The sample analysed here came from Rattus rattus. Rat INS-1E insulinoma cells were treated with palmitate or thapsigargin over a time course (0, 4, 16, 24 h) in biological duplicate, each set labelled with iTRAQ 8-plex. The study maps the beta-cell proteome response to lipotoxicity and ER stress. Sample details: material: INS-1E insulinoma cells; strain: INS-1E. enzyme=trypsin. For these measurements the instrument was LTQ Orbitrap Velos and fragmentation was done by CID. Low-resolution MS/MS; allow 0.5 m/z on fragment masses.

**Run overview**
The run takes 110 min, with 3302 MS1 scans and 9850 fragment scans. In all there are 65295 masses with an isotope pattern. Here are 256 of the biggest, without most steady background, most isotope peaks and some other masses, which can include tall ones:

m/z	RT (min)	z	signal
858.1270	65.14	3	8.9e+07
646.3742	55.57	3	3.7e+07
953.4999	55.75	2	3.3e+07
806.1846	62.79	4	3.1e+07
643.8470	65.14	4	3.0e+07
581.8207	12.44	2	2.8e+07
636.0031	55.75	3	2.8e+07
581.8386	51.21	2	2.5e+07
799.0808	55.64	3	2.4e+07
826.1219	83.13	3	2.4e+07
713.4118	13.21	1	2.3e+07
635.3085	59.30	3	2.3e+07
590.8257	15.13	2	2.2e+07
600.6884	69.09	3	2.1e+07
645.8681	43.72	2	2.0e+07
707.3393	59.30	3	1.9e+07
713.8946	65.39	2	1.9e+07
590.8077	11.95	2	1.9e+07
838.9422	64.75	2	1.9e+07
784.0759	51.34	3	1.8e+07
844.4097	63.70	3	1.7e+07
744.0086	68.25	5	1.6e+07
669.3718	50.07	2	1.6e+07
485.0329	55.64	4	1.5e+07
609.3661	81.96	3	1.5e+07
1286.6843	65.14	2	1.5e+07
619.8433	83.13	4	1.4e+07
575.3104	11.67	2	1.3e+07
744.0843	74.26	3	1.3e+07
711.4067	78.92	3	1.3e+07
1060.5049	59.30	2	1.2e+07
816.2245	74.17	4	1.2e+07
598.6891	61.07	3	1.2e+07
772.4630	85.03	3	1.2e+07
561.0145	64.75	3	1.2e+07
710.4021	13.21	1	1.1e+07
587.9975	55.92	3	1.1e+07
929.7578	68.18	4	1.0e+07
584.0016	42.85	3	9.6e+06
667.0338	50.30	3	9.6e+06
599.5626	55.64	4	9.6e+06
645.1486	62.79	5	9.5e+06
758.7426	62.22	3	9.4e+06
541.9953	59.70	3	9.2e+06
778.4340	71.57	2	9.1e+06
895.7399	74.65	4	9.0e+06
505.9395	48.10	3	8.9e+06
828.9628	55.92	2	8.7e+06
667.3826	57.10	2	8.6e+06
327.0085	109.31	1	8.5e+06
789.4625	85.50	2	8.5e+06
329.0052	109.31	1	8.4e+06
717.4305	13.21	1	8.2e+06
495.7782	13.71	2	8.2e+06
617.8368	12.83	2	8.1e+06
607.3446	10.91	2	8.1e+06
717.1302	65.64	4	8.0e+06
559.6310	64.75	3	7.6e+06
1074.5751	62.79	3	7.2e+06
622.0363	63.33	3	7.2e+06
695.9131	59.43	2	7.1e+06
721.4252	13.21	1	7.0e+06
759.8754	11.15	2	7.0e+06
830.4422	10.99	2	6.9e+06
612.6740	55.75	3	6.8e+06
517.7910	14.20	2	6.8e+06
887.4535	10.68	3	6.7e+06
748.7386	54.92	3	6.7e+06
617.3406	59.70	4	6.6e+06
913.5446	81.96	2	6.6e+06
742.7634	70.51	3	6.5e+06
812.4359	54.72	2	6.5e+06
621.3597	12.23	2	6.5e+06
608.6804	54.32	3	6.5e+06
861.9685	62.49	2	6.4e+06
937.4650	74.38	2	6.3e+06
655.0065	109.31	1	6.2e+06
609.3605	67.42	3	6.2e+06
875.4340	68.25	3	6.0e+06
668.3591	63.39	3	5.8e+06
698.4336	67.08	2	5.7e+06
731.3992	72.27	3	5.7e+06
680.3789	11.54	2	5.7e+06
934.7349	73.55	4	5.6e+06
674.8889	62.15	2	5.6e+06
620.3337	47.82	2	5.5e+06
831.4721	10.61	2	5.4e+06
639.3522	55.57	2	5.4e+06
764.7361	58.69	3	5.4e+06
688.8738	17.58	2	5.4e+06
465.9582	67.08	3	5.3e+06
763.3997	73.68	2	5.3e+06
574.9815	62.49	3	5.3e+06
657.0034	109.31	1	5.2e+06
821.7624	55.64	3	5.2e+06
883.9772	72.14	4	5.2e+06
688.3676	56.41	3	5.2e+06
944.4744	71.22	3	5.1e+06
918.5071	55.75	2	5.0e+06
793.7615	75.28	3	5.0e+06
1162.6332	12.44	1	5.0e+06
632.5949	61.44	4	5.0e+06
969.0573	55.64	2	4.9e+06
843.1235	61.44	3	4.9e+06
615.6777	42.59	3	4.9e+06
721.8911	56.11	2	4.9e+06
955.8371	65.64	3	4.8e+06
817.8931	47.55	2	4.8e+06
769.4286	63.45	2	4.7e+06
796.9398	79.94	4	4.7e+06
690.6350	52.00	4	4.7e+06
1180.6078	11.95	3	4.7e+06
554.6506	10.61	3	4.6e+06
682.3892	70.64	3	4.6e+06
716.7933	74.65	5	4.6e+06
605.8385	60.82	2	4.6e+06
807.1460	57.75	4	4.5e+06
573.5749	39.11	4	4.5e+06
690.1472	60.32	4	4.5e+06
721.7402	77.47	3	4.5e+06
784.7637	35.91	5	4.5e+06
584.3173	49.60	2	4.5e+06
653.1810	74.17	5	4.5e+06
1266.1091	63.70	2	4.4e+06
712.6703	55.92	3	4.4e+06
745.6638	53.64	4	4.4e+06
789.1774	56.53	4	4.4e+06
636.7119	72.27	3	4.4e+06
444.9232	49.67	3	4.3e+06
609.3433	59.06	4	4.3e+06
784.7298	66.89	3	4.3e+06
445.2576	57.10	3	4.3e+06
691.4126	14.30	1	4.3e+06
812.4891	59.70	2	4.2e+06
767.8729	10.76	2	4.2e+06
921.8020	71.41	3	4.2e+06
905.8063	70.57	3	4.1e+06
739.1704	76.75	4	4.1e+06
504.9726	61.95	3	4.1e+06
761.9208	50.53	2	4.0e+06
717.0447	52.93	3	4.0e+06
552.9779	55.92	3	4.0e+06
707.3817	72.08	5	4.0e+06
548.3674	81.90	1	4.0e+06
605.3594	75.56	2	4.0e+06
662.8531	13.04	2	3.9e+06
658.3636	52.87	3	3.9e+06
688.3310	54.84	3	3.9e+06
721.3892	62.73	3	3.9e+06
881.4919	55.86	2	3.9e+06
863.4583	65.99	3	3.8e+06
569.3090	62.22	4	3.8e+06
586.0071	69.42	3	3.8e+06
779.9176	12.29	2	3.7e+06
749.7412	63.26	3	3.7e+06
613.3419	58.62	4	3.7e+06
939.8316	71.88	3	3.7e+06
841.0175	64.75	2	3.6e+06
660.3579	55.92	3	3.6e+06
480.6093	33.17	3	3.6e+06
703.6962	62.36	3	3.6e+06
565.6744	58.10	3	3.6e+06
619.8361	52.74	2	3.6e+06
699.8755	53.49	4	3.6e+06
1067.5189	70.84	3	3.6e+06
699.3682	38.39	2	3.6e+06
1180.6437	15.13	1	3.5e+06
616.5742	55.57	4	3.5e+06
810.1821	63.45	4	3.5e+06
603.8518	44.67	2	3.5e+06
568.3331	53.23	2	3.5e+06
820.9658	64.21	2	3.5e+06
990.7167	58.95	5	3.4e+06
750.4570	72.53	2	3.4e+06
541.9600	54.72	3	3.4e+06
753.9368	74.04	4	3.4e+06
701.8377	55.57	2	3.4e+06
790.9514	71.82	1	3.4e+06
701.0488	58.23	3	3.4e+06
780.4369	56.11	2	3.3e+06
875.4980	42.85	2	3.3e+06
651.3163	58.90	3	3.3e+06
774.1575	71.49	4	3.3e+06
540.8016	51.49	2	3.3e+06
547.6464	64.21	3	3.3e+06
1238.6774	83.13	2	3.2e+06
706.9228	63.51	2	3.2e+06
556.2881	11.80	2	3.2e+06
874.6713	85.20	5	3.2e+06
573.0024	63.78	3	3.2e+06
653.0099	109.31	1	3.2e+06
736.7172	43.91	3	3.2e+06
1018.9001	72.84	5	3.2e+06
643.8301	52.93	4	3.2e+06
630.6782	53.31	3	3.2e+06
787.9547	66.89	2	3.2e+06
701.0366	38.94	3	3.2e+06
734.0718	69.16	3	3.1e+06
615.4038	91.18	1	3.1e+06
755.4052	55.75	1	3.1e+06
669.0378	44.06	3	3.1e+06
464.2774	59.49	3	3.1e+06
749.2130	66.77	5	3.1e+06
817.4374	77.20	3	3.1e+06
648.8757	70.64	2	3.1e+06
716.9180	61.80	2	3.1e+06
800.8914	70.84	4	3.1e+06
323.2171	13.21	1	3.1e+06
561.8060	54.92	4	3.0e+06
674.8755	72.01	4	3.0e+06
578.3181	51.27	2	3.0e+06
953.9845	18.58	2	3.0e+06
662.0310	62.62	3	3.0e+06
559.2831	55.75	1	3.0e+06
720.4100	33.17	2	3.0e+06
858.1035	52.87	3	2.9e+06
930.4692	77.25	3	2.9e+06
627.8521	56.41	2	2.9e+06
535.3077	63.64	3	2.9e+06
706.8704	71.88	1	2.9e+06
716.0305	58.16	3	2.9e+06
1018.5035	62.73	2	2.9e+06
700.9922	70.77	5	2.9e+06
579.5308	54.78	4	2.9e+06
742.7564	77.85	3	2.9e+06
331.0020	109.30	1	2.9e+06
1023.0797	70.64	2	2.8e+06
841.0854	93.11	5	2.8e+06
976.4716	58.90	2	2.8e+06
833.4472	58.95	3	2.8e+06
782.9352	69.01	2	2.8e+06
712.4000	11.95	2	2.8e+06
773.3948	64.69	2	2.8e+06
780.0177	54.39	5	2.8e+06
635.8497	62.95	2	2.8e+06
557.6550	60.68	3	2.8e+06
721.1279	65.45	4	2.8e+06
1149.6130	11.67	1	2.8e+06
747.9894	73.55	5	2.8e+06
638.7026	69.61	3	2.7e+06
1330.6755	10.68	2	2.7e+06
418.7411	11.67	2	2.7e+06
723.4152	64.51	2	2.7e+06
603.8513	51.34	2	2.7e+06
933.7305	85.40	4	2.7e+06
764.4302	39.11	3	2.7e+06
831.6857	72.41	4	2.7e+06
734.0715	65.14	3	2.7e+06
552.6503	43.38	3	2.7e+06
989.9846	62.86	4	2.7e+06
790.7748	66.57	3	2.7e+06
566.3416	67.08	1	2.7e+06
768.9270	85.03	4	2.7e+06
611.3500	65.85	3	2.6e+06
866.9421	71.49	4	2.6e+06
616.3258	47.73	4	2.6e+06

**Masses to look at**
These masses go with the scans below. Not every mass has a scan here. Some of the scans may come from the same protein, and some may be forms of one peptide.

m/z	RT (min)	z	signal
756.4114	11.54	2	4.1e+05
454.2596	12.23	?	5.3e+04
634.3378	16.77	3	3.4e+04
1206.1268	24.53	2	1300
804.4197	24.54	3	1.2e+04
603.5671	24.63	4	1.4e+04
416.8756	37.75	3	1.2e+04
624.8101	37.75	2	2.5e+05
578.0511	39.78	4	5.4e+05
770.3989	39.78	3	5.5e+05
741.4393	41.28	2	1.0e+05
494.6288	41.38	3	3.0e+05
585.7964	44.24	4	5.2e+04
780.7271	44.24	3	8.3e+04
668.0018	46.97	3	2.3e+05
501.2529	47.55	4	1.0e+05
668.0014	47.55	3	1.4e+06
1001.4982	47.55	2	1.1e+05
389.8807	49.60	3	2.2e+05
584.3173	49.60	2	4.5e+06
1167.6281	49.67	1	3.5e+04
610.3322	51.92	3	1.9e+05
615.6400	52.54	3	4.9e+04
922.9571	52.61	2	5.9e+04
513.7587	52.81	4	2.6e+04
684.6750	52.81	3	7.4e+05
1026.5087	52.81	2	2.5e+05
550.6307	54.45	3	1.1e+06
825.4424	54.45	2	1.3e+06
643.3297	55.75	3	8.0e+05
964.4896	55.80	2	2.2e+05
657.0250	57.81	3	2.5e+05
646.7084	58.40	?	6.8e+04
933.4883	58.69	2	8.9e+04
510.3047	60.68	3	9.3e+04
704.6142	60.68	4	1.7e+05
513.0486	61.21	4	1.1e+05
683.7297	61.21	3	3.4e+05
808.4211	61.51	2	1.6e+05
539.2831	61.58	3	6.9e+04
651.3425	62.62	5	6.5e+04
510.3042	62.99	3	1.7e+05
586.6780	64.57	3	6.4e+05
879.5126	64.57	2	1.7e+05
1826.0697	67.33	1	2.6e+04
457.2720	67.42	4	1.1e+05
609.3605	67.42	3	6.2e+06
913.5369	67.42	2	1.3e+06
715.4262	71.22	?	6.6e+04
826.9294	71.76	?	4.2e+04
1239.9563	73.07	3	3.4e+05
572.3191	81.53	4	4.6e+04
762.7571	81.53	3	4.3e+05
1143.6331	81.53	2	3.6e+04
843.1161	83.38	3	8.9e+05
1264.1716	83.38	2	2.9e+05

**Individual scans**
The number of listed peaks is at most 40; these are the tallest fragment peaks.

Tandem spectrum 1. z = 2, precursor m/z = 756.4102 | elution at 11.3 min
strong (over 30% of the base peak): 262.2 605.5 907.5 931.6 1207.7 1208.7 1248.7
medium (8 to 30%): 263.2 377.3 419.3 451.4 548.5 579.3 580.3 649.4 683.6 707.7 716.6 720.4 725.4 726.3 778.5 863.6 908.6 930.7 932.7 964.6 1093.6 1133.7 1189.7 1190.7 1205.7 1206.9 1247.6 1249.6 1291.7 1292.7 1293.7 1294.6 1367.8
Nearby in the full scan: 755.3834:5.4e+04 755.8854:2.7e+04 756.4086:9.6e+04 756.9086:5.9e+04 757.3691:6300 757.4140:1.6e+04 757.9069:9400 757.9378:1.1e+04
Matches:
* [iTRAQ8plex]-NTEEEGPK[iTRAQ8plex]: 0.99
Peak identities: b1 at 419.3, y1 at 451.4, y2 at 548.5, y3 at 605.5, b3 at 649.4, y4-H2O at 716.6, b4 at 778.5, y5 at 863.6, b5 at 907.5, b5 isotope at 908.6, b6 at 964.6, y7 at 1093.6

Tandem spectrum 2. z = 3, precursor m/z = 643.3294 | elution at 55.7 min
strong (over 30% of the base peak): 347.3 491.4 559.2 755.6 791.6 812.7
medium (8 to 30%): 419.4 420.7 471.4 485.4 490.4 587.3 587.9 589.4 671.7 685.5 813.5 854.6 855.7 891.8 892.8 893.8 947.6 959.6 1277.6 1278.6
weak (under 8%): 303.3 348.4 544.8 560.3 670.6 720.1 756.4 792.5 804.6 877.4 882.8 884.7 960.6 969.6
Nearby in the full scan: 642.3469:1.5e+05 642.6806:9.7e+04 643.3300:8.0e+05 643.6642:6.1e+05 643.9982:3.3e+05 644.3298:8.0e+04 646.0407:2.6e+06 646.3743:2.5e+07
Matches:
* [iTRAQ8plex]-NAVTQEFGPVPDTAR plus a sodium ion in place of a proton (+21.982 Da), site not determined: 0.90
Peak identities: y3 at 347.3, b1 at 419.4, y9-H2O(2+) at 471.4, b6(2+) at 485.4, b2 at 490.4, b7(2+) or y5 at 559.2, b8(2+) at 587.3, b3 at 589.4, y12(2+) at 670.6, b10(2+) at 685.5, y13(2+) at 720.1, y14(2+) or y7 at 755.6, b12(2+) at 791.6, y8 at 812.7, y8 isotope at 813.5, b14(2+) at 877.4, y9 at 959.6, y9 isotope at 960.6, b6 at 969.6

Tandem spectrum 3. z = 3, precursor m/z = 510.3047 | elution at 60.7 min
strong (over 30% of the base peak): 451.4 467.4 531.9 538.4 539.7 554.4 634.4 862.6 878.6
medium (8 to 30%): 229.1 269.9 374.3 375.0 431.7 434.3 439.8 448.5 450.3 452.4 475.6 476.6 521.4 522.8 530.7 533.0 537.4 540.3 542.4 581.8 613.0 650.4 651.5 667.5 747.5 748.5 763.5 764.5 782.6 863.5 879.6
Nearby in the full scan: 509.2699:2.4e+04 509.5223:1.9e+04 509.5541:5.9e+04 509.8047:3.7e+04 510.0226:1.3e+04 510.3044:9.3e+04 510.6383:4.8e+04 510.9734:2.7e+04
Matches:
* [iTRAQ8plex]-FQALNAEK[iTRAQ8plex]: 0.75
Peak identities: y1-NH3 at 434.3, y5(2+) or b5(2+) at 439.8, y1 at 451.4, y6(2+) or b6(2+) at 475.6, y7(2+) or b7(2+) at 539.7, b3-NH3 or y3-NH3 at 634.4, y5 or b5 at 878.6

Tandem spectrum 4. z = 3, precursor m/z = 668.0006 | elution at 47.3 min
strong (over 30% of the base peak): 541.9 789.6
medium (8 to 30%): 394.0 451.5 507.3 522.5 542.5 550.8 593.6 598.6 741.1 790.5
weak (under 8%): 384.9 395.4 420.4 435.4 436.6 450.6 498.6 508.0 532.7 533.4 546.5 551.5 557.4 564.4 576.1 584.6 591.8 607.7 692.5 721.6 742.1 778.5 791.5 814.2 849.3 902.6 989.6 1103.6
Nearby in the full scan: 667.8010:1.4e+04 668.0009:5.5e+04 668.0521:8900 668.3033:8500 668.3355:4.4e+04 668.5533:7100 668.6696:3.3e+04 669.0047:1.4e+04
Matches:
* [iTRAQ8plex]-N[Deamidated]HNDLNSLPQEPYR: 0.90
* [iTRAQ8plex]-NHN[Deamidated]DLNSLPQEPYR: 0.05
The site of the modification is ambiguous.
Peak identities (first sequence): b4(2+) at 394.0, y6(2+) at 395.4, b1 at 420.4, y3 at 435.4, b5(2+) at 450.6, b6(2+) at 507.3, y13-H2O(3+) at 522.5, b7-H2O(2+) at 541.9, b7(2+) at 550.8, b2 at 557.4, y4 at 564.4, b8-H2O(2+) at 598.6, b8(2+) at 607.7, y5 at 692.5, y6 at 789.6, y6 isotope at 790.5, y7 at 902.6, y8 at 989.6, y9 at 1103.6

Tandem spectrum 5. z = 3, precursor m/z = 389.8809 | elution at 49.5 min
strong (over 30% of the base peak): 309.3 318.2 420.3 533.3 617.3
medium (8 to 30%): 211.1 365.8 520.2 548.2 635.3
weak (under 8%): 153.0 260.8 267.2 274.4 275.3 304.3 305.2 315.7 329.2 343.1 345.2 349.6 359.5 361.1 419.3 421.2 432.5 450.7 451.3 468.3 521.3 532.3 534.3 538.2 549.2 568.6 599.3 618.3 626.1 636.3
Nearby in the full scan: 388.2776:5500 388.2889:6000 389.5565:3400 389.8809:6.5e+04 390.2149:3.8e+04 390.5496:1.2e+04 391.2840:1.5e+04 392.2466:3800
Matches:
* [iTRAQ8plex]-DIPSFER: 0.99
Peak identities: y2 at 304.3, y5-H2O(2+) at 309.3, y5(2+) at 318.2, y6-H2O(2+) at 365.8, b1 at 420.3, b1 isotope at 421.2, y3 at 451.3, y4-H2O at 520.2, y4-H2O isotope at 521.3, b2 at 533.3, b2 isotope at 534.3, y4 at 538.2, y5 at 635.3, y5 isotope at 636.3

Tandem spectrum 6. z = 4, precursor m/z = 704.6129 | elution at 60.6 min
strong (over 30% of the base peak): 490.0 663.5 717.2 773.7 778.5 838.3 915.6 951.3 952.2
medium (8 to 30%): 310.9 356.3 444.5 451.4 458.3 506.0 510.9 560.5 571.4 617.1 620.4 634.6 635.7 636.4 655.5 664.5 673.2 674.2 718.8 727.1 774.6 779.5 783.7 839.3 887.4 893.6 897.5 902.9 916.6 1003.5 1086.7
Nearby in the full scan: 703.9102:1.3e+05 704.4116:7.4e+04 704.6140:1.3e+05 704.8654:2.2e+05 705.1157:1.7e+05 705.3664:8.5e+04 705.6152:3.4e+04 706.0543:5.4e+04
Matches:
* [iTRAQ8plex]-SGVDDHPEELSLLVPTSDRTTSR: 0.99
Peak identities: y5(2+) at 310.9, b6(2+) at 458.3, y9(2+) at 510.9, y10(2+) at 560.5, b8(2+) at 571.4, y11(2+) at 617.1, y5 at 620.4, y17(3+) at 634.6, b4 at 663.5, b4 isotope at 664.5, y13(2+) at 717.2, y19(3+) at 718.8, b11-H2O(2+) at 727.1, y14(2+) at 773.7, b5 at 778.5, b5 isotope at 779.5, b12-H2O(2+) at 783.7, y15(2+) at 838.3, b6-H2O at 897.5, y16(2+) at 902.9, b6 at 915.6, b6 isotope at 916.6, y17(2+) at 951.3, y9-NH3 at 1003.5

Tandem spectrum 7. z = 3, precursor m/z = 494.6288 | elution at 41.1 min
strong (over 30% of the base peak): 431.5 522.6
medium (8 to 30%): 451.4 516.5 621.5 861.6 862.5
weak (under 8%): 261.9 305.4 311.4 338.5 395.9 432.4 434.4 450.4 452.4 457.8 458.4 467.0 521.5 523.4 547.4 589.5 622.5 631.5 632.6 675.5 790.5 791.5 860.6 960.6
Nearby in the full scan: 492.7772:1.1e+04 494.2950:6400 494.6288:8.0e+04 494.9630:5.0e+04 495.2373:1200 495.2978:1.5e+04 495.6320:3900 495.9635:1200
Matches:
* [iTRAQ8plex]-EIQDAVAK[iTRAQ8plex]: 0.99
Peak identities: y2(2+) at 261.9, y3(2+) at 311.4, b5(2+) at 431.5, b1 at 434.4, y1 at 451.4, y1 isotope at 452.4, y2 at 522.6, b2 at 547.4, y3 at 621.5, y3 isotope at 622.5, b3 at 675.5, b4 at 790.5, b4 isotope at 791.5, b5 at 861.6, b5 isotope at 862.5, b6 at 960.6

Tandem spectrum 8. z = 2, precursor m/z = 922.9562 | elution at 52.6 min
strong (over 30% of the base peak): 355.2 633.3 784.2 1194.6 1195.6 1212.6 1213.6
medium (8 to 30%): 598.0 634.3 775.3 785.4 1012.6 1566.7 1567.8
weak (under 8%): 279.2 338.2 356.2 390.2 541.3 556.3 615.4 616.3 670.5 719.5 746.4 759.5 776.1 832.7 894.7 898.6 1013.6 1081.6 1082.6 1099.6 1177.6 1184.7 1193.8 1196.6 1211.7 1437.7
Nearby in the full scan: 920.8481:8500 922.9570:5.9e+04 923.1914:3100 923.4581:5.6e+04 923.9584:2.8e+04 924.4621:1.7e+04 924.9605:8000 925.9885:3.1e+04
Matches:
* [iTRAQ8plex]-NHNDLNSLPQEPY: 0.99
Peak identities: y2 at 279.2, y3-H2O at 390.2, b2 at 556.3, b8-H2O(2+) at 598.0, y5-H2O at 615.4, y5-NH3 at 616.3, y5 at 633.3, y5 isotope at 634.3, b3 at 670.5, b10(2+) at 719.5, y6 at 746.4, b11(2+) at 784.2, b4 at 785.4, b5 at 898.6, b6 at 1012.6, b6 isotope at 1013.6, b7-H2O at 1081.6, b7 at 1099.6, a8 at 1184.7, b8-H2O at 1194.6, b8-H2O isotope at 1195.6, b8 at 1212.6, b8 isotope at 1213.6, b10 at 1437.7, b11 at 1566.7, b11 isotope at 1567.8

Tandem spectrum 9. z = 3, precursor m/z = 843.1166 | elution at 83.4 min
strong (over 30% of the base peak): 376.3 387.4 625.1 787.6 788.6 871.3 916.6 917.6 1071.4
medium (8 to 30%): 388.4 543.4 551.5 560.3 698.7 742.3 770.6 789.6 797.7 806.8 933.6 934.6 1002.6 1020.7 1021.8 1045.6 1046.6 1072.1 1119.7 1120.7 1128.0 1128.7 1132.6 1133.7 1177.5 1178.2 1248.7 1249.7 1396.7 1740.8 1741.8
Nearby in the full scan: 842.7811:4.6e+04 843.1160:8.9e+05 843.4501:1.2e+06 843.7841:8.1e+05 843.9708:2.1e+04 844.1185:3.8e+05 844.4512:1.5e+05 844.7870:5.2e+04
Matches:
* [iTRAQ8plex]-APSPLYSVEFSEEPFGVIVR: 0.99
Peak identities: b1 at 376.3, y3 at 387.4, y3 isotope at 388.4, y5 at 543.4, b3 at 560.3, b9(2+) at 625.1, b10(2+) at 698.7, b11(2+) at 742.3, b5 at 770.6, y7 at 787.6, y7 isotope at 788.6, b12-H2O(2+) or y14(2+) at 797.7, b12(2+) at 806.8, b13(2+) at 871.3, y8 at 916.6, y8 isotope at 917.6, b6 at 933.6, b6 isotope at 934.6, b7-H2O at 1002.6, b7 at 1020.7, b16(2+) at 1021.8, y9 at 1045.6, y9 isotope at 1046.6, b17(2+) at 1071.4, b8 at 1119.7, b8 isotope at 1120.7, b18(2+) at 1128.0, y10 at 1132.6, y10 isotope at 1133.7, b19(2+) at 1177.5, b9 at 1248.7, b9 isotope at 1249.7, b13 at 1740.8, b13 isotope at 1741.8

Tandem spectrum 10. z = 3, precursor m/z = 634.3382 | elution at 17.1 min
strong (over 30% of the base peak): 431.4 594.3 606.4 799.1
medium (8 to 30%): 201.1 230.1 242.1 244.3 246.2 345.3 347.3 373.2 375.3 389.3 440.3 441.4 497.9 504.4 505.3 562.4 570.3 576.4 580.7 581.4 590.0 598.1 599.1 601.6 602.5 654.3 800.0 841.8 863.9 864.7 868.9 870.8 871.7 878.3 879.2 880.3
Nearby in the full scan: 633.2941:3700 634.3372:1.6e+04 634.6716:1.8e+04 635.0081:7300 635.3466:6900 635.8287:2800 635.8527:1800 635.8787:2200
Matches:
* [iTRAQ8plex]-SSDLAEEEK[iTRAQ8plex]ER: 0.99
Peak identities: y5(2+) at 497.9, y6(2+) at 562.4, b3-H2O at 576.4, b3 at 594.3, y7(2+) at 598.1, y8(2+) at 654.3, b9(2+) at 799.1, b10(2+) at 863.9

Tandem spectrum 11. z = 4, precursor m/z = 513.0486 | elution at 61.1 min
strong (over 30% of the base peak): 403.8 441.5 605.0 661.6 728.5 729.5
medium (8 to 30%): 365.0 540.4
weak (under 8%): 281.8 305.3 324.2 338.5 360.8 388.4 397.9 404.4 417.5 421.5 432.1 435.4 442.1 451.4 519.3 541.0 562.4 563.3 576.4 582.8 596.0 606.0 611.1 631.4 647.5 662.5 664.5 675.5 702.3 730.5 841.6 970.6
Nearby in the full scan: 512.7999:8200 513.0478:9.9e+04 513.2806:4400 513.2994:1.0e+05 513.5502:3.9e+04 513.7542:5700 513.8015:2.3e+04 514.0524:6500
Matches:
* [iTRAQ8plex]-VDGAK[iTRAQ8plex]ELPDVLER: 0.99
Peak identities: y6(2+) at 365.0, b1 at 404.4, y3 at 417.5, y7(2+) at 421.5, b2 at 519.3, b5(2+) at 540.4, b3 at 576.4, b6(2+) at 605.0, y5 at 631.4, b4 at 647.5, b7(2+) at 661.6, y6 at 728.5, y6 isotope at 729.5, y7 at 841.6, y8 at 970.6

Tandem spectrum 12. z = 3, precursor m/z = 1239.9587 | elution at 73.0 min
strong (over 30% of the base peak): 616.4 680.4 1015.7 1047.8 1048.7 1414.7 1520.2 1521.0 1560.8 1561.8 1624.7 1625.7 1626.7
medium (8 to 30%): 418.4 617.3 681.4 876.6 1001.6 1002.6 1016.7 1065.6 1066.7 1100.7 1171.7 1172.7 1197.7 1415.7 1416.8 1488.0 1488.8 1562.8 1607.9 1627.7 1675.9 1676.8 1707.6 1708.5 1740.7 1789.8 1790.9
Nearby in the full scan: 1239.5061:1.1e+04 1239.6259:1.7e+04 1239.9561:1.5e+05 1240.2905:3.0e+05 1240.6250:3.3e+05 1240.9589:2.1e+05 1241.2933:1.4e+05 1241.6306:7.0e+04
Matches:
* [iTRAQ8plex]-IM[Oxidation]DPYK[iTRAQ8plex]ASYGVEDPEYAVTQLAQTTM[Oxidation]R: 0.60
Peak identities: b1 at 418.4, b3 at 680.4, b3 isotope at 681.4, b13(2+) at 1047.8, y9 at 1065.6, y9 isotope at 1066.7, y24(2+) at 1520.2, y14 at 1624.7, y14 isotope at 1625.7, b9-H2O at 1675.9, b9-H2O isotope at 1676.8

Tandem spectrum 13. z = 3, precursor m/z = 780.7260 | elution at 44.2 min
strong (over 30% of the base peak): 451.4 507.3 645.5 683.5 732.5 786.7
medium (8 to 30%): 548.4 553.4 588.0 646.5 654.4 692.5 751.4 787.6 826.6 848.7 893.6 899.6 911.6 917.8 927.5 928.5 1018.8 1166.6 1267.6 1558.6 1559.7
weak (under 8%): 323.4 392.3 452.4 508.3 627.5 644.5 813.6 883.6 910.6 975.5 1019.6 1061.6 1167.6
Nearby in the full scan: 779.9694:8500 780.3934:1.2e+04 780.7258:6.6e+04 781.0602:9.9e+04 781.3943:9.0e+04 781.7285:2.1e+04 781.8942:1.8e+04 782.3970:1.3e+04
Matches:
* [iTRAQ8plex]-SDFDPGQDTYQHPPK[iTRAQ8plex]: 0.99
Peak identities: y3(2+) at 323.4, b1 at 392.3, y1 at 451.4, y1 isotope at 452.4, b2 at 507.3, b2 isotope at 508.3, y2 at 548.4, y7(2+) at 588.0, y3-H2O at 627.5, y3 at 645.5, y3 isotope at 646.5, b3 at 654.4, b4-H2O at 751.4, y11(2+) at 786.7, b12(2+) at 848.7, y5-NH3 at 893.6, y5 at 910.6, y13(2+) at 917.8, y14(2+) at 975.5, b8 at 1166.6, b8 isotope at 1167.6, b9 at 1267.6, b11 at 1558.6, b11 isotope at 1559.7

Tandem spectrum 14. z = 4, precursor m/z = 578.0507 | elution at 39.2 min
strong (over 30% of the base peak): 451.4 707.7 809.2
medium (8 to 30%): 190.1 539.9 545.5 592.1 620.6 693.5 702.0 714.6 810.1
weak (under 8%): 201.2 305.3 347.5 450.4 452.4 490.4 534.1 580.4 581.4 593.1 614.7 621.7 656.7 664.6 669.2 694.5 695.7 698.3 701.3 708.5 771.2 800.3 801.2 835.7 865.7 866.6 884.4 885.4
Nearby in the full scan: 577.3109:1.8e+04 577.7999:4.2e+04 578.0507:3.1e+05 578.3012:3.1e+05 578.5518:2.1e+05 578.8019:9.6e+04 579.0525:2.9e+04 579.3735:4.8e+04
Matches:
* [Acetyl]-M[Oxidation]EELHGENEGK[iTRAQ8plex]LEK[iTRAQ8plex]: 0.99
Peak identities: b1 at 190.1, y3(2+) at 347.5, y1 at 451.4, y1 isotope at 452.4, b11(3+) at 539.9, y2 at 580.4, y2 isotope at 581.4, y5(2+) at 592.1, b13(3+) at 620.6, y3 at 693.5, y3 isotope at 694.5, b5 at 698.3, y13(3+) at 707.7, b11(2+) at 809.2, b7 at 884.4, b7 isotope at 885.4

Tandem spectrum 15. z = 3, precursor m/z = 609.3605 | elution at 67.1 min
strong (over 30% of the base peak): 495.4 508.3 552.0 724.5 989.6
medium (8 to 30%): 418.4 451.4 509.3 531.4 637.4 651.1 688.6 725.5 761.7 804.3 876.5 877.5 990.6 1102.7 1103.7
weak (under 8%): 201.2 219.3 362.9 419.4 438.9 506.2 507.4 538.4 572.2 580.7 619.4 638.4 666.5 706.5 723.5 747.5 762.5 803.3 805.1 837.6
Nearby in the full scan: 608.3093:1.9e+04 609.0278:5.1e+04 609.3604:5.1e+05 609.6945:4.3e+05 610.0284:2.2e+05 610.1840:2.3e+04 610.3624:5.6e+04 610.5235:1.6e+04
Matches:
* [iTRAQ8plex]-ILSEELISEGK[iTRAQ8plex]: 0.99
Peak identities: y4(2+) at 362.9, b1 at 418.4, b5(2+) at 438.9, y1 at 451.4, b6(2+) at 495.4, y2 at 508.3, y2 isotope at 509.3, b2 at 531.4, b7(2+) at 552.0, y3-H2O at 619.4, y3 at 637.4, y3 isotope at 638.4, b9-H2O(2+) at 651.1, b10(2+) at 688.6, y4-H2O at 706.5, y4 at 724.5, y4 isotope at 725.5, b4 at 747.5, y5 at 837.6, b5 at 876.5, b5 isotope at 877.5, b6 at 989.6, b6 isotope at 990.6, b7 at 1102.7, b7 isotope at 1103.7

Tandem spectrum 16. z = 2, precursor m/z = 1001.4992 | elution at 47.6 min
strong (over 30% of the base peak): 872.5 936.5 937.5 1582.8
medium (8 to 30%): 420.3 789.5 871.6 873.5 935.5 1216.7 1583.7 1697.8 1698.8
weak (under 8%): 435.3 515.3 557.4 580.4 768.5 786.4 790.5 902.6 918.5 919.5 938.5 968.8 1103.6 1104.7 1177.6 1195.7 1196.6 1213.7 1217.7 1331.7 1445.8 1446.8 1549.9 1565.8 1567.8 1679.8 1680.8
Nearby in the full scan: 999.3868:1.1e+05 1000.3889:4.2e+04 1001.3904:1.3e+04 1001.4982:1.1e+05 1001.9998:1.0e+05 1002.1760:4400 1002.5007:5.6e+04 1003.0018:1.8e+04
Same neutral mass as scan 4, in a different charge state and at about the same time. Recurring here: scan 4's b1, b2, y3, y6, y7 and y9.
Matches:
* [iTRAQ8plex]-N[Deamidated]HNDLNSLPQEPYR: 0.98
Peak identities: b1 at 420.3, y3 at 435.3, b2 at 557.4, b4-H2O at 768.5, b4 at 786.4, y6 at 789.5, y6 isotope at 790.5, a5 at 871.6, y7 at 902.6, y9 at 1103.6, y9 isotope at 1104.7, b8-H2O at 1195.7, b8 at 1213.7, y10 at 1216.7, y10 isotope at 1217.7, y11 at 1331.7, y12 at 1445.8, y12 isotope at 1446.8, b11-H2O at 1549.9, y13-NH3 at 1565.8, b11 at 1567.8, y13 at 1582.8, y13 isotope at 1583.7

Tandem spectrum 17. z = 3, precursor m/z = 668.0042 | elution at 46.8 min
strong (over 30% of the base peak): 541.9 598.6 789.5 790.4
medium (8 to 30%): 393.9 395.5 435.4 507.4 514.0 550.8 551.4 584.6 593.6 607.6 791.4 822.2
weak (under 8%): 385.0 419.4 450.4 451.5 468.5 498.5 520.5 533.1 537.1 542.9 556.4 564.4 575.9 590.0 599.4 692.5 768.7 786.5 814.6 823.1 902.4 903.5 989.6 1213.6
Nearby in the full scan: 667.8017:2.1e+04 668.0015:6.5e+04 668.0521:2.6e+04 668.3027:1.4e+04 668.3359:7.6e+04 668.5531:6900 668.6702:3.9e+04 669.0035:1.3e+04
Same neutral mass as scan 16, at another charge. A modification may sit on another residue here, which would move the fragments between the two sites. Shared peaks include that scan's b4, b8, y3 and y6.
Matches:
* [iTRAQ8plex]-NHN[Deamidated]DLNSLPQEPYR: 0.80
* [iTRAQ8plex]-N[Deamidated]HNDLNSLPQEPYR: 0.10
The site of the modification is ambiguous.
Peak identities (first sequence): b4(2+) at 393.9, y6(2+) at 395.5, b1 at 419.4, y3 at 435.4, b5(2+) at 450.4, b6(2+) at 507.4, b7-H2O(2+) at 541.9, b7(2+) at 550.8, b2 at 556.4, y4 at 564.4, b8-H2O(2+) at 598.6, b8(2+) at 607.6, y5 at 692.5, b4 at 786.5, y6 at 789.5, y6 isotope at 790.4, y8 at 989.6, b8 at 1213.6

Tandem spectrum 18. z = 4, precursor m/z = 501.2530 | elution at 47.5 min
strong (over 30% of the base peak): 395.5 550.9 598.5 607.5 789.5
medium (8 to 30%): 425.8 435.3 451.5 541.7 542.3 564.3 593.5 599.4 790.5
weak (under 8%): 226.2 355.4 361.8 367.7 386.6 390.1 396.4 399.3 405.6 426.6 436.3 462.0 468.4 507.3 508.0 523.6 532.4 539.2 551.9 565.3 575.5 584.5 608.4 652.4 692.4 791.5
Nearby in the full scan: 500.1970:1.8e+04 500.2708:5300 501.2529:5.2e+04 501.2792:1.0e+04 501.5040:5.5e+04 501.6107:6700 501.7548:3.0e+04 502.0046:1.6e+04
Matches:
* [iTRAQ8plex]-NHN[Deamidated]DLNSLPQEPYR: 0.35
* [iTRAQ8plex]-N[Deamidated]HNDLNSLPQEPYR: 0.30
* [iTRAQ8plex]-NHNDLN[Deamidated]SLPQEPYR: 0.30
The site of the modification is ambiguous.
Peak identities (first sequence): y6(2+) at 395.5, y3 at 435.3, y3 isotope at 436.3, b7-H2O(2+) at 541.7, b7(2+) at 550.9, y4 at 564.3, y4 isotope at 565.3, b8-H2O(2+) at 598.5, b8(2+) at 607.5, y5 at 692.4, y6 at 789.5, y6 isotope at 790.5

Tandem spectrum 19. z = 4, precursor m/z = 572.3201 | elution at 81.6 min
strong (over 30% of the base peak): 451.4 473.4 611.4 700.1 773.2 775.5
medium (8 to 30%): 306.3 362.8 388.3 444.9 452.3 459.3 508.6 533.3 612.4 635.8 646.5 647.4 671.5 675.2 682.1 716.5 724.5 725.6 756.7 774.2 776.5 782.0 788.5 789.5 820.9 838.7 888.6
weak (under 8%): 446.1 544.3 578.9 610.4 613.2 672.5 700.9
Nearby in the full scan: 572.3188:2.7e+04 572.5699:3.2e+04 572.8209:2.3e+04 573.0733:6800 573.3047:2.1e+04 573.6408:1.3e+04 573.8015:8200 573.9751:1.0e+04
Matches:
* [iTRAQ8plex]-DILEIGAQW[Dioxidation]SILC[Carbamidomethyl]K[iTRAQ8plex]: 0.85
Peak identities: y2(2+) at 306.3, y3(2+) at 362.8, y1 at 451.4, y1 isotope at 452.3, b6(2+) at 473.4, b2 at 533.3, y2 at 611.4, y2 isotope at 612.4, y7(2+) at 635.8, b3 at 646.5, b3 isotope at 647.4, y8(2+) at 671.5, b9(2+) at 682.1, y9(2+) at 700.1, b10-H2O(2+) at 716.5, y3 at 724.5, y10(2+) at 756.7, b11-H2O(2+) at 773.2, b4 at 775.5, b4 isotope at 776.5, b11(2+) at 782.0, y11(2+) at 820.9, b12(2+) at 838.7, b5 at 888.6

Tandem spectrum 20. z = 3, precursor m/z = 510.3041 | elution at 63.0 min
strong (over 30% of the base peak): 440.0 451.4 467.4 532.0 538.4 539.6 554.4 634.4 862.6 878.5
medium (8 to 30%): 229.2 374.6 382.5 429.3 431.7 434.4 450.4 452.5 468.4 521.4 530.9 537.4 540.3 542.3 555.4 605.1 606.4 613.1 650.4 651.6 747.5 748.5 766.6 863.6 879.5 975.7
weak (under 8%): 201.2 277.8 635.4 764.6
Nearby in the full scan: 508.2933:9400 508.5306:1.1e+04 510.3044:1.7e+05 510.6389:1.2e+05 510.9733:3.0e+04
Matches:
* [iTRAQ8plex]-FQALNAEK[iTRAQ8plex]: 0.60
* [iTRAQ8plex]-SRSLNESK[iTRAQ8plex]: 0.05
More than one sequence is compatible with the scan.
Peak identities (first sequence): y1-NH3 at 434.4, y5(2+) or b5(2+) at 440.0, y1 at 451.4, y1 isotope at 452.5, b3-NH3 or y3-NH3 at 634.4, y3 or b3 at 651.6, b4 at 764.6, y5 or b5 at 878.5

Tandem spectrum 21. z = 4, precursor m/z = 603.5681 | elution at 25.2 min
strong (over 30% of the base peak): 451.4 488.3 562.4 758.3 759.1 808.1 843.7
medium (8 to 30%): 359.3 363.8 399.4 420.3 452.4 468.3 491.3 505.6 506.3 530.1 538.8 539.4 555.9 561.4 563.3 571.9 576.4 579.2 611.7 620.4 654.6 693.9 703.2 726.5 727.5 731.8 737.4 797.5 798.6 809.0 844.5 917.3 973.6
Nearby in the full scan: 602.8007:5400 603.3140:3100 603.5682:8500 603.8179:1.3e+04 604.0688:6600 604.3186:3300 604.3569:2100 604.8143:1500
Matches:
* [iTRAQ8plex]-DK[iTRAQ8plex]EEEM[Oxidation]EVAM[Oxidation]QK[iTRAQ8plex]: 0.99
Peak identities: y3(2+) at 363.8, y4(2+) at 399.4, b1 at 420.3, y1 at 451.4, y1 isotope at 452.4, b3(2+) at 491.3, b4(2+) at 555.9, y2-H2O at 561.4, y2-NH3 at 562.4, y2-NH3 isotope at 563.3, y2 at 579.2, b5(2+) at 620.4, b6(2+) at 693.9, y3 at 726.5, y3 isotope at 727.5, b7(2+) at 758.3, y4 at 797.5, y4 isotope at 798.6, b8(2+) at 808.1, b9(2+) at 843.7, b10(2+) at 917.3

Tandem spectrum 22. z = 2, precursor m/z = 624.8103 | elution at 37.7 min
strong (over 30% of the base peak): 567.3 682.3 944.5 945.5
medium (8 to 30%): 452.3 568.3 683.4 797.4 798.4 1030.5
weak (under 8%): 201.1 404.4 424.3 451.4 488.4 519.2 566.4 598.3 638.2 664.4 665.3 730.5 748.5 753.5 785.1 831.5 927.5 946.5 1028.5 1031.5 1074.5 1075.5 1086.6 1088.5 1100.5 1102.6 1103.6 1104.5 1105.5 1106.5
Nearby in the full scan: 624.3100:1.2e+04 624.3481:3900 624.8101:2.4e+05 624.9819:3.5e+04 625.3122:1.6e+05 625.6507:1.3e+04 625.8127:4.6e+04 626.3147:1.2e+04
Matches:
* [iTRAQ8plex]-FDYTNER: 0.99
Peak identities: a1 at 424.3, b1 at 452.3, y4 at 519.2, b2 at 567.3, b2 isotope at 568.3, y5-H2O at 664.4, y5 at 682.3, y5 isotope at 683.4, b3 at 730.5, y6 at 797.4, y6 isotope at 798.4, b4 at 831.5, b5-H2O at 927.5, b6 at 1074.5, b6 isotope at 1075.5

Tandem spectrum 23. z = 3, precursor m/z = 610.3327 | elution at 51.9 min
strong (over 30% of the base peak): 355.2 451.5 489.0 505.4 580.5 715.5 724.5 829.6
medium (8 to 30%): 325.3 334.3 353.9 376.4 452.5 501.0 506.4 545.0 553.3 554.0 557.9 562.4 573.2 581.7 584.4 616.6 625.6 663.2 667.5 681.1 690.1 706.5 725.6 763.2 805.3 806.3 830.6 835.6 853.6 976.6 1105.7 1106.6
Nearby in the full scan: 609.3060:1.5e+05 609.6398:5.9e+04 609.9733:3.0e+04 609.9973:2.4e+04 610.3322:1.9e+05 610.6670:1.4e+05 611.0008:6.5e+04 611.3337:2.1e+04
Matches:
* [iTRAQ8plex]-AEPLNFEGSEK[iTRAQ8plex]: 0.99
Peak identities: y3(2+) at 334.3, b1 at 376.4, y1 at 451.5, y1 isotope at 452.5, b6(2+) at 489.0, y6(2+) at 501.0, b2 at 505.4, b2 isotope at 506.4, b7(2+) at 553.3, y7(2+) at 557.9, y2-H2O at 562.4, y2 at 580.5, b3-H2O at 584.4, b9-H2O(2+) at 616.6, b9(2+) at 625.6, y9(2+) at 663.2, y3 at 667.5, b10-H2O(2+) at 681.1, b10(2+) at 690.1, y4-H2O at 706.5, b4 at 715.5, y4 at 724.5, y4 isotope at 725.6, b5 at 829.6, b5 isotope at 830.6, y5-H2O at 835.6, y5 at 853.6, b6 at 976.6, b7 at 1105.7, b7 isotope at 1106.6

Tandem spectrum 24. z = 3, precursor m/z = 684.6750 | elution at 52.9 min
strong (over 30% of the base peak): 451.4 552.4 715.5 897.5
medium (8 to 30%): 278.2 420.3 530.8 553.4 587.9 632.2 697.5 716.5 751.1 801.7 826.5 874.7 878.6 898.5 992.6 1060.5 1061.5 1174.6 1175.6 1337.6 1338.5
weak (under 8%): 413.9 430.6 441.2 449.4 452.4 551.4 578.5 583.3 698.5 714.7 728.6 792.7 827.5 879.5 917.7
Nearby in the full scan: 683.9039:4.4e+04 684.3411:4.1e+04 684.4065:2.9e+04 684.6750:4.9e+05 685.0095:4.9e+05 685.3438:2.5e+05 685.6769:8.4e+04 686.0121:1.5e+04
Matches:
* [iTRAQ8plex]-DYNEAYNYYTK[iTRAQ8plex]: 0.99
Peak identities: b4(2+) at 413.9, b1 at 420.3, b5(2+) at 449.4, y1 at 451.4, y1 isotope at 452.4, b6(2+) at 530.8, y2 at 552.4, y2 isotope at 553.4, y6(2+) at 578.5, b2 at 583.3, b7(2+) at 587.9, b3 at 697.5, y3 at 715.5, y3 isotope at 716.5, b9(2+) at 751.1, b10(2+) at 801.7, b4 at 826.5, b4 isotope at 827.5, y4 at 878.6, b5 at 897.5, b5 isotope at 898.5, y5 at 992.6, b6 at 1060.5, b6 isotope at 1061.5, b7 at 1174.6, b7 isotope at 1175.6, b8 at 1337.6, b8 isotope at 1338.5

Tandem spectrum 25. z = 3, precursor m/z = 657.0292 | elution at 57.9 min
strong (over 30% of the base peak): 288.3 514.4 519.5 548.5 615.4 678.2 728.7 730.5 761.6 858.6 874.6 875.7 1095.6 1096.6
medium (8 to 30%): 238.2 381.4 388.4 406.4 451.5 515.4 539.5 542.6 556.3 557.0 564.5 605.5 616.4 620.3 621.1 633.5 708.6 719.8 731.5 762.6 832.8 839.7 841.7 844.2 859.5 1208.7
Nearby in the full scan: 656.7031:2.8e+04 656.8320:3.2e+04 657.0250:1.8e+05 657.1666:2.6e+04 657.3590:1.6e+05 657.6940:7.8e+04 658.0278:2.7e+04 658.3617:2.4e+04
Matches:
* [iTRAQ8plex]-TLNQLGT[Dehydrated]PQDTPELR: 0.85
Peak identities: y2 at 288.3, b4(2+) at 381.4, b1 at 406.4, y4 at 514.4, y4 isotope at 515.4, b2 or y9(2+) at 519.5, y10-H2O(2+) at 539.5, y10(2+) at 548.5, b8(2+) at 556.3, a3 at 605.5, y5 at 615.4, b9(2+) at 620.3, b3 at 633.5, b10(2+) at 678.2, b11-H2O(2+) at 719.8, b11(2+) at 728.7, y6 at 730.5, y6 isotope at 731.5, b4 at 761.6, b4 isotope at 762.6, b13(2+) at 841.7, y7 at 858.6, y7 isotope at 859.5, b5 at 874.6, b5 isotope at 875.7, y10 at 1095.6, y10 isotope at 1096.6, y11 at 1208.7

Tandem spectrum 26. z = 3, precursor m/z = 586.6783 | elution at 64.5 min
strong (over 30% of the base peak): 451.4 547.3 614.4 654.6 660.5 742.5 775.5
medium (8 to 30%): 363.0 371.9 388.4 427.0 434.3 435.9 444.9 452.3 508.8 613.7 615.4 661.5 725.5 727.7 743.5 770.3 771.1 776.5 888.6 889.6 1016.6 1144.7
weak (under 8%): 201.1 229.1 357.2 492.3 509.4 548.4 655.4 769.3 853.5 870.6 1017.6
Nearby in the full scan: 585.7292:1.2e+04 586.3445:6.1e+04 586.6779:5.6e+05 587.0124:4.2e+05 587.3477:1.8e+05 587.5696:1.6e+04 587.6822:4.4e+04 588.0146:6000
Matches:
* [iTRAQ8plex]-EIIDLQQYK[iTRAQ8plex]: 0.99
Peak identities: y3(2+) at 371.9, b4(2+) at 388.4, b1 at 434.3, y4(2+) or b5-H2O(2+) at 435.9, b5(2+) at 444.9, y1 at 451.4, y1 isotope at 452.3, y5(2+) at 492.3, b6(2+) at 508.8, b2 at 547.3, b2 isotope at 548.4, y2 at 614.4, y2 isotope at 615.4, b8(2+) at 654.6, b3 at 660.5, b3 isotope at 661.5, y3-NH3 at 725.5, y3 at 742.5, y3 isotope at 743.5, b4 at 775.5, b4 isotope at 776.5, y4-NH3 at 853.5, y4 at 870.6, b5 at 888.6, b5 isotope at 889.6, b6 at 1016.6, b6 isotope at 1017.6, b7 at 1144.7

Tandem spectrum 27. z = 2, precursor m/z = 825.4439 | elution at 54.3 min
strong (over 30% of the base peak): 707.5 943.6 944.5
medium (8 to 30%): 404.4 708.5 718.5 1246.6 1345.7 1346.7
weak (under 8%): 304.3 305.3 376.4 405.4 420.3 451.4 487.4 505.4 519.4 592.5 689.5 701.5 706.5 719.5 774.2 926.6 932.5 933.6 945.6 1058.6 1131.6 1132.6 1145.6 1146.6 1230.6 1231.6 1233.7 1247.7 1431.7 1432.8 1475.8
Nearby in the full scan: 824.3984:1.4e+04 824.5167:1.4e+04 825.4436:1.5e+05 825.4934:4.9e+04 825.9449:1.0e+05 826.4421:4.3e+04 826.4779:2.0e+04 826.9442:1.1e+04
Matches:
* [iTRAQ8plex]-VTSDPQPGFLER: 0.99
Peak identities: y2 at 304.3, a1 at 376.4, b1 at 404.4, b1 isotope at 405.4, b2-H2O at 487.4, b2 at 505.4, b3 at 592.5, b4-H2O at 689.5, b4 at 707.5, b4 isotope at 708.5, y6 at 718.5, y6 isotope at 719.5, b6 at 932.5, b6 isotope at 933.6, y8 at 943.6, y8 isotope at 944.5, y10 at 1145.6, y10 isotope at 1146.6, b9 at 1233.7, y11 at 1246.6, y11 isotope at 1247.7

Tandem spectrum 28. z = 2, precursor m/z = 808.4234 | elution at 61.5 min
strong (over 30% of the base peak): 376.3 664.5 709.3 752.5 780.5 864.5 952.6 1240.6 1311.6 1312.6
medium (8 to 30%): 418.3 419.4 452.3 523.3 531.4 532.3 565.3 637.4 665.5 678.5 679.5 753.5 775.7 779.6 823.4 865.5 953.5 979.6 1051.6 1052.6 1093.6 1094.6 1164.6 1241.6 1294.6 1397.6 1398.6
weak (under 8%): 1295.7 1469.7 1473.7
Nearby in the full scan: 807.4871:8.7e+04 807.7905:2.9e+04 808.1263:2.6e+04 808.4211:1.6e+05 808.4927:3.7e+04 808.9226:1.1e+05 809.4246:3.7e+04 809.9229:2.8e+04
Matches:
* [iTRAQ8plex]-AFNDAEVLYNR: 0.99
Peak identities: b1 at 376.3, y3 at 452.3, b2 at 523.3, y4 at 565.3, b3 at 637.4, y5 at 664.5, y5 isotope at 665.5, b4 at 752.5, b4 isotope at 753.5, b5 at 823.4, y7 at 864.5, y7 isotope at 865.5, b6 at 952.6, b6 isotope at 953.5, y8 at 979.6, b7 at 1051.6, b7 isotope at 1052.6, y9 at 1093.6, y9 isotope at 1094.6, b8 at 1164.6, y10 at 1240.6, y10 isotope at 1241.6

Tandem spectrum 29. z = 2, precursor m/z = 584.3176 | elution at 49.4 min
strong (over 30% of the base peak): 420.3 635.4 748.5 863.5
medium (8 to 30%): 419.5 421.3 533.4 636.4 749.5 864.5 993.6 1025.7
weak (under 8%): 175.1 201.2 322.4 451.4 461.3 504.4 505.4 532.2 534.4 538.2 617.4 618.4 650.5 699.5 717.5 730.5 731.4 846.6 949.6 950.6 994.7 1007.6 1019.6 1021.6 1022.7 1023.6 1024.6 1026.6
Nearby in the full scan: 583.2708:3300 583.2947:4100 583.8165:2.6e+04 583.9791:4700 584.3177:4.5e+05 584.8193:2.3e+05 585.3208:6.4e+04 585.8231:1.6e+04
Same neutral mass as scan 5, at another charge and at about the same time. Shared peaks include scan 5's b1, b2, y3, y4 and y5.
Matches:
* [iTRAQ8plex]-DIPSFER: 0.99
Peak identities: y1 at 175.1, b1 at 420.3, b1 isotope at 421.3, y3 at 451.4, a2 at 505.4, b2 at 533.4, b2 isotope at 534.4, y4 at 538.2, y5-H2O at 617.4, y5-NH3 at 618.4, y5 at 635.4, y5 isotope at 636.4, b4-H2O at 699.5, b4 at 717.5, y6-H2O at 730.5, y6 at 748.5, y6 isotope at 749.5, b5-H2O at 846.6, b6 at 993.6, b6 isotope at 994.7

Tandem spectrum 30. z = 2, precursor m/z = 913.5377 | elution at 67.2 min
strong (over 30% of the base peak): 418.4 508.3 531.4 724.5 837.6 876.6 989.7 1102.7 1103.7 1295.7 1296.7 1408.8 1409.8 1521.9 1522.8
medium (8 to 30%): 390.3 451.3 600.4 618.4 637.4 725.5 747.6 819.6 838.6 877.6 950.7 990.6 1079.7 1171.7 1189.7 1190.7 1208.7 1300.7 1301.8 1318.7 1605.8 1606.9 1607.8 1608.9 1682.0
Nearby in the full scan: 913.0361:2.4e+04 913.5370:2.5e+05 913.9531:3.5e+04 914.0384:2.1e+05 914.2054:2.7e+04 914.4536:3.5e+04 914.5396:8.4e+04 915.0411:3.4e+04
Same neutral mass as scan 15, at another charge and at about the same time. Shared peaks include that scan's b5, b6, b7, y1, y2, y3, y4 and y5.
Matches:
* [iTRAQ8plex]-ILSEELISEGK[iTRAQ8plex]: 0.99
Peak identities: a1 at 390.3, b1 at 418.4, y1 at 451.3, y2 at 508.3, b2 at 531.4, b3-H2O at 600.4, b3 at 618.4, y3 at 637.4, y4 at 724.5, y4 isotope at 725.5, b4 at 747.6, y5-H2O at 819.6, y5 at 837.6, y5 isotope at 838.6, b5 at 876.6, b5 isotope at 877.6, y6 at 950.7, b6 at 989.7, b6 isotope at 990.6, y7 at 1079.7, b7 at 1102.7, b7 isotope at 1103.7, b8-H2O at 1171.7, b8 at 1189.7, y8-H2O at 1190.7, y8 at 1208.7, y9 at 1295.7, y9 isotope at 1296.7, b9-H2O at 1300.7, b9-H2O isotope at 1301.8, b9 at 1318.7, y10 at 1408.8, y10 isotope at 1409.8

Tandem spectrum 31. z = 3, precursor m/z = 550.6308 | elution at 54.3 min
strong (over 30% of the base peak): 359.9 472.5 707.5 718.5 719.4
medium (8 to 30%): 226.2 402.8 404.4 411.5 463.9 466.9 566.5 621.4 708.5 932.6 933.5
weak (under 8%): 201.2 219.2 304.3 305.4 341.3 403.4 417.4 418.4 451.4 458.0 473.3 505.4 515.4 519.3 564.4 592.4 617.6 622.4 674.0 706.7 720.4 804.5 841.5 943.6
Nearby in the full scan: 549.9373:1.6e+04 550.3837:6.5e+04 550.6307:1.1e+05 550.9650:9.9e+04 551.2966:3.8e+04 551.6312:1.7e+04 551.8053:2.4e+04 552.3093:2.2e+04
The same neutral mass as scan 27, at another charge and at about the same time. The peaks in common include that scan's b1, b2, b3, b4, b6, y2, y6 and y8.
Matches:
* [iTRAQ8plex]-VTSDPQPGFLER: 0.99
Peak identities: y2 at 304.3, y6(2+) at 359.9, b5(2+) at 402.8, b1 at 404.4, y3 at 417.4, b6(2+) at 466.9, y8(2+) at 472.5, b2 at 505.4, b7(2+) at 515.4, b3 at 592.4, b9(2+) at 617.6, y5 at 621.4, y5 isotope at 622.4, b10(2+) at 674.0, b4 at 707.5, b4 isotope at 708.5, y6 at 718.5, y6 isotope at 719.4, b5 at 804.5, b6 at 932.6, b6 isotope at 933.5, y8 at 943.6

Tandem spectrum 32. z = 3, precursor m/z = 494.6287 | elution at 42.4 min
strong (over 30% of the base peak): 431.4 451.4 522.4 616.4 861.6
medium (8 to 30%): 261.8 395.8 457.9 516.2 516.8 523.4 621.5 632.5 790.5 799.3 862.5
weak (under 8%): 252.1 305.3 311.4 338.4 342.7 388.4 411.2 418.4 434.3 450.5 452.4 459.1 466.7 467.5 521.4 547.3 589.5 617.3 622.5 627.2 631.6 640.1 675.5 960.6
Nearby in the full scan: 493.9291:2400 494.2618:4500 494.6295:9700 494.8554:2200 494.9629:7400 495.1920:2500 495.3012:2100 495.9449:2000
Same precursor as scan 7. Shared peaks include scan 7's b5, b5(2+), b6, y1, y2, y2(2+), y3 and y3(2+).
Matches:
* [iTRAQ8plex]-EIQDAVAK[iTRAQ8plex]: 0.99
Peak identities: y2(2+) at 261.8, y3(2+) at 311.4, b5(2+) at 431.4, y1 at 451.4, y1 isotope at 452.4, y2 at 522.4, y2 isotope at 523.4, b2 at 547.3, y3 at 621.5, y3 isotope at 622.5, b3 at 675.5, b4 at 790.5, b5 at 861.6, b5 isotope at 862.5, b6 at 960.6

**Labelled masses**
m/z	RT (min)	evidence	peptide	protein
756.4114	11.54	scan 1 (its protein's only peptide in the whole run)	[iTRAQ8plex]-NTEEEGPK[iTRAQ8plex]	Mitochondrial fission regulator (Q7TP73) (rests on one peptide)
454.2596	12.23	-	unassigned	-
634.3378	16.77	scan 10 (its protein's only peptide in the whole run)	[iTRAQ8plex]-SSDLAEEEK[iTRAQ8plex]ER	Mphosph8 (rests on one peptide)
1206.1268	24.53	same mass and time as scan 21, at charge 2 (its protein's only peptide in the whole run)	[iTRAQ8plex]-DK[iTRAQ8plex]EEEM[Oxidation]EVAM[Oxidation]QK[iTRAQ8plex]	Cdc42bpb (rests on one peptide)
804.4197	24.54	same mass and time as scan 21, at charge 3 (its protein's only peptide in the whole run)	[iTRAQ8plex]-DK[iTRAQ8plex]EEEM[Oxidation]EVAM[Oxidation]QK[iTRAQ8plex]	Cdc42bpb (rests on one peptide)
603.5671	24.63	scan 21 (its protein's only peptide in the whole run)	[iTRAQ8plex]-DK[iTRAQ8plex]EEEM[Oxidation]EVAM[Oxidation]QK[iTRAQ8plex]	Cdc42bpb (rests on one peptide)
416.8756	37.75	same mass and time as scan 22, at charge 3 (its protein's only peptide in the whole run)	[iTRAQ8plex]-FDYTNER	Polr2a (rests on one peptide)
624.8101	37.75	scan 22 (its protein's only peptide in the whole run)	[iTRAQ8plex]-FDYTNER	Polr2a (rests on one peptide)
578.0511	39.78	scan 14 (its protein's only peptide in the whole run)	[Acetyl]-M[Oxidation]EELHGENEGK[iTRAQ8plex]LEK[iTRAQ8plex]	Tceal6 (rests on one peptide)
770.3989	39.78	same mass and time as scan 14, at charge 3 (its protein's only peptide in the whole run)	[Acetyl]-M[Oxidation]EELHGENEGK[iTRAQ8plex]LEK[iTRAQ8plex]	Tceal6 (rests on one peptide)
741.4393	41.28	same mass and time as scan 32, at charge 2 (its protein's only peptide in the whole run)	[iTRAQ8plex]-EIQDAVAK[iTRAQ8plex]	Tap2 (rests on one peptide)
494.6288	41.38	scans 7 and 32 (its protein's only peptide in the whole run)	[iTRAQ8plex]-EIQDAVAK[iTRAQ8plex]	Tap2 (rests on one peptide)
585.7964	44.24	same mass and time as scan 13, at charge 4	[iTRAQ8plex]-SDFDPGQDTYQHPPK[iTRAQ8plex]	Aco2
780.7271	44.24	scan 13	[iTRAQ8plex]-SDFDPGQDTYQHPPK[iTRAQ8plex]	Aco2
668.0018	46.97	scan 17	[iTRAQ8plex]-NHN[Deamidated]DLNSLPQEPYR (site uncertain)	Gaa
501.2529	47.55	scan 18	[iTRAQ8plex]-NHN[Deamidated]DLNSLPQEPYR (site uncertain)	Gaa
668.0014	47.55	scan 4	[iTRAQ8plex]-N[Deamidated]HNDLNSLPQEPYR (site uncertain)	Gaa
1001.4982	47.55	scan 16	[iTRAQ8plex]-N[Deamidated]HNDLNSLPQEPYR	Gaa
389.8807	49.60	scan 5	[iTRAQ8plex]-DIPSFER	Psmd8
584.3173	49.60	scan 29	[iTRAQ8plex]-DIPSFER	Psmd8
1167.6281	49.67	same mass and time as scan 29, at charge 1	[iTRAQ8plex]-DIPSFER	Psmd8
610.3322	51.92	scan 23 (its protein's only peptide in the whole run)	[iTRAQ8plex]-AEPLNFEGSEK[iTRAQ8plex]	Hexb (rests on one peptide)
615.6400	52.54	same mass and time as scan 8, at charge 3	[iTRAQ8plex]-NHNDLNSLPQEPY	Gaa
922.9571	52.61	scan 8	[iTRAQ8plex]-NHNDLNSLPQEPY	Gaa
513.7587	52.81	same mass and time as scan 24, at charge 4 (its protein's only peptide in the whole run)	[iTRAQ8plex]-DYNEAYNYYTK[iTRAQ8plex]	Dnajc7 (rests on one peptide)
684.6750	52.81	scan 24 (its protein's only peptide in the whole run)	[iTRAQ8plex]-DYNEAYNYYTK[iTRAQ8plex]	Dnajc7 (rests on one peptide)
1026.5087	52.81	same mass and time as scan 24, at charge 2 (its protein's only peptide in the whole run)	[iTRAQ8plex]-DYNEAYNYYTK[iTRAQ8plex]	Dnajc7 (rests on one peptide)
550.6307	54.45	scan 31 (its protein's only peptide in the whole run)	[iTRAQ8plex]-VTSDPQPGFLER	Tmem43 (rests on one peptide)
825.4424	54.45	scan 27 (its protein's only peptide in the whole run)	[iTRAQ8plex]-VTSDPQPGFLER	Tmem43 (rests on one peptide)
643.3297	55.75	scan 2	[iTRAQ8plex]-NAVTQEFGPVPDTAR and a sodium ion in place of a proton (+21.982 Da), position not fixed by the fragments	Aco2
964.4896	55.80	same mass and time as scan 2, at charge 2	[iTRAQ8plex]-NAVTQEFGPVPDTAR + a sodium ion in place of a proton (+21.982 Da) (site open)	Aco2
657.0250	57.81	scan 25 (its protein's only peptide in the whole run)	[iTRAQ8plex]-TLNQLGT[Dehydrated]PQDTPELR	Stx7 (rests on one peptide)
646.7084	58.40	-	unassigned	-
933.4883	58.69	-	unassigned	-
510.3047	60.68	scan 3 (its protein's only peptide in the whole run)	[iTRAQ8plex]-FQALNAEK[iTRAQ8plex] (uncertain)	Atr, if the peptide is right (rests on one peptide)
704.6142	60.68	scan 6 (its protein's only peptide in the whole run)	[iTRAQ8plex]-SGVDDHPEELSLLVPTSDRTTSR	Dbndd2 (rests on one peptide)
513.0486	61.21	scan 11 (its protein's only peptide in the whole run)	[iTRAQ8plex]-VDGAK[iTRAQ8plex]ELPDVLER	Prep (rests on one peptide)
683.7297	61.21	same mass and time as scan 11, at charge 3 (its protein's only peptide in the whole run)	[iTRAQ8plex]-VDGAK[iTRAQ8plex]ELPDVLER	Prep (rests on one peptide)
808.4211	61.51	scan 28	[iTRAQ8plex]-AFNDAEVLYNR	Smc6
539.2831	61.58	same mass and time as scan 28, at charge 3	[iTRAQ8plex]-AFNDAEVLYNR	Smc6
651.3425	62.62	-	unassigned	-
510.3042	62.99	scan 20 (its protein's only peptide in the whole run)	[iTRAQ8plex]-FQALNAEK[iTRAQ8plex] (uncertain)	Atr, if the peptide is right (rests on one peptide)
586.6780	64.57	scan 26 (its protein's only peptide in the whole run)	[iTRAQ8plex]-EIIDLQQYK[iTRAQ8plex]	Vav3 (rests on one peptide)
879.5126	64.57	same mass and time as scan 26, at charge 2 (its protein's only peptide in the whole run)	[iTRAQ8plex]-EIIDLQQYK[iTRAQ8plex]	Vav3 (rests on one peptide)
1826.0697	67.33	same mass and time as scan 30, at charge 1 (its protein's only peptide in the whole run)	[iTRAQ8plex]-ILSEELISEGK[iTRAQ8plex]	Nudt5 (rests on one peptide)
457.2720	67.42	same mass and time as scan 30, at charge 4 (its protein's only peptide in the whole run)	[iTRAQ8plex]-ILSEELISEGK[iTRAQ8plex]	Nudt5 (rests on one peptide)
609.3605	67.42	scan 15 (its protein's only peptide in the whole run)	[iTRAQ8plex]-ILSEELISEGK[iTRAQ8plex]	Nudt5 (rests on one peptide)
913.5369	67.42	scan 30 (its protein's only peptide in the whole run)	[iTRAQ8plex]-ILSEELISEGK[iTRAQ8plex]	Nudt5 (rests on one peptide)
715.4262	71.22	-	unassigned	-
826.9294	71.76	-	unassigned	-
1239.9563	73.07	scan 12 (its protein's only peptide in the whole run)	[iTRAQ8plex]-IM[Oxidation]DPYK[iTRAQ8plex]ASYGVEDPEYAVTQLAQTTM[Oxidation]R (uncertain)	Stoml2, if the peptide is right (rests on one peptide)
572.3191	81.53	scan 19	[iTRAQ8plex]-DILEIGAQW[Dioxidation]SILC[Carbamidomethyl]K[iTRAQ8plex]	Psmd8
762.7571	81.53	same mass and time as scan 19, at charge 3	[iTRAQ8plex]-DILEIGAQW[Dioxidation]SILC[Carbamidomethyl]K[iTRAQ8plex]	Psmd8
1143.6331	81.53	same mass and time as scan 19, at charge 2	[iTRAQ8plex]-DILEIGAQW[Dioxidation]SILC[Carbamidomethyl]K[iTRAQ8plex]	Psmd8
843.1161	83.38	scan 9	[iTRAQ8plex]-APSPLYSVEFSEEPFGVIVR	Gaa
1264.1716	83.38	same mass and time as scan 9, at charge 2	[iTRAQ8plex]-APSPLYSVEFSEEPFGVIVR	Gaa

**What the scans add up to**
- Scans 2 and 13: 2 peptides of Aconitate hydratase, mitochondrial (Aco2, Q9ER34, Rattus norvegicus). These scans cover residues 535-549 and 634-648 of its 780 residues.
- Scans 4, 8, 9, 16, 17 and 18: 3 peptides of Lysosomal alpha-glucosidase (Gaa, Q6P7A9, Rattus norvegicus). These scans cover residues 204-223 and 673-686 of its 953 residues.
- Scans 5, 19 and 29: 2 peptides of 26S proteasome non-ATPase regulatory subunit 8 (Psmd8, F1LMQ3, Rattus norvegicus). These scans cover residues 149-169 of its 353 residues.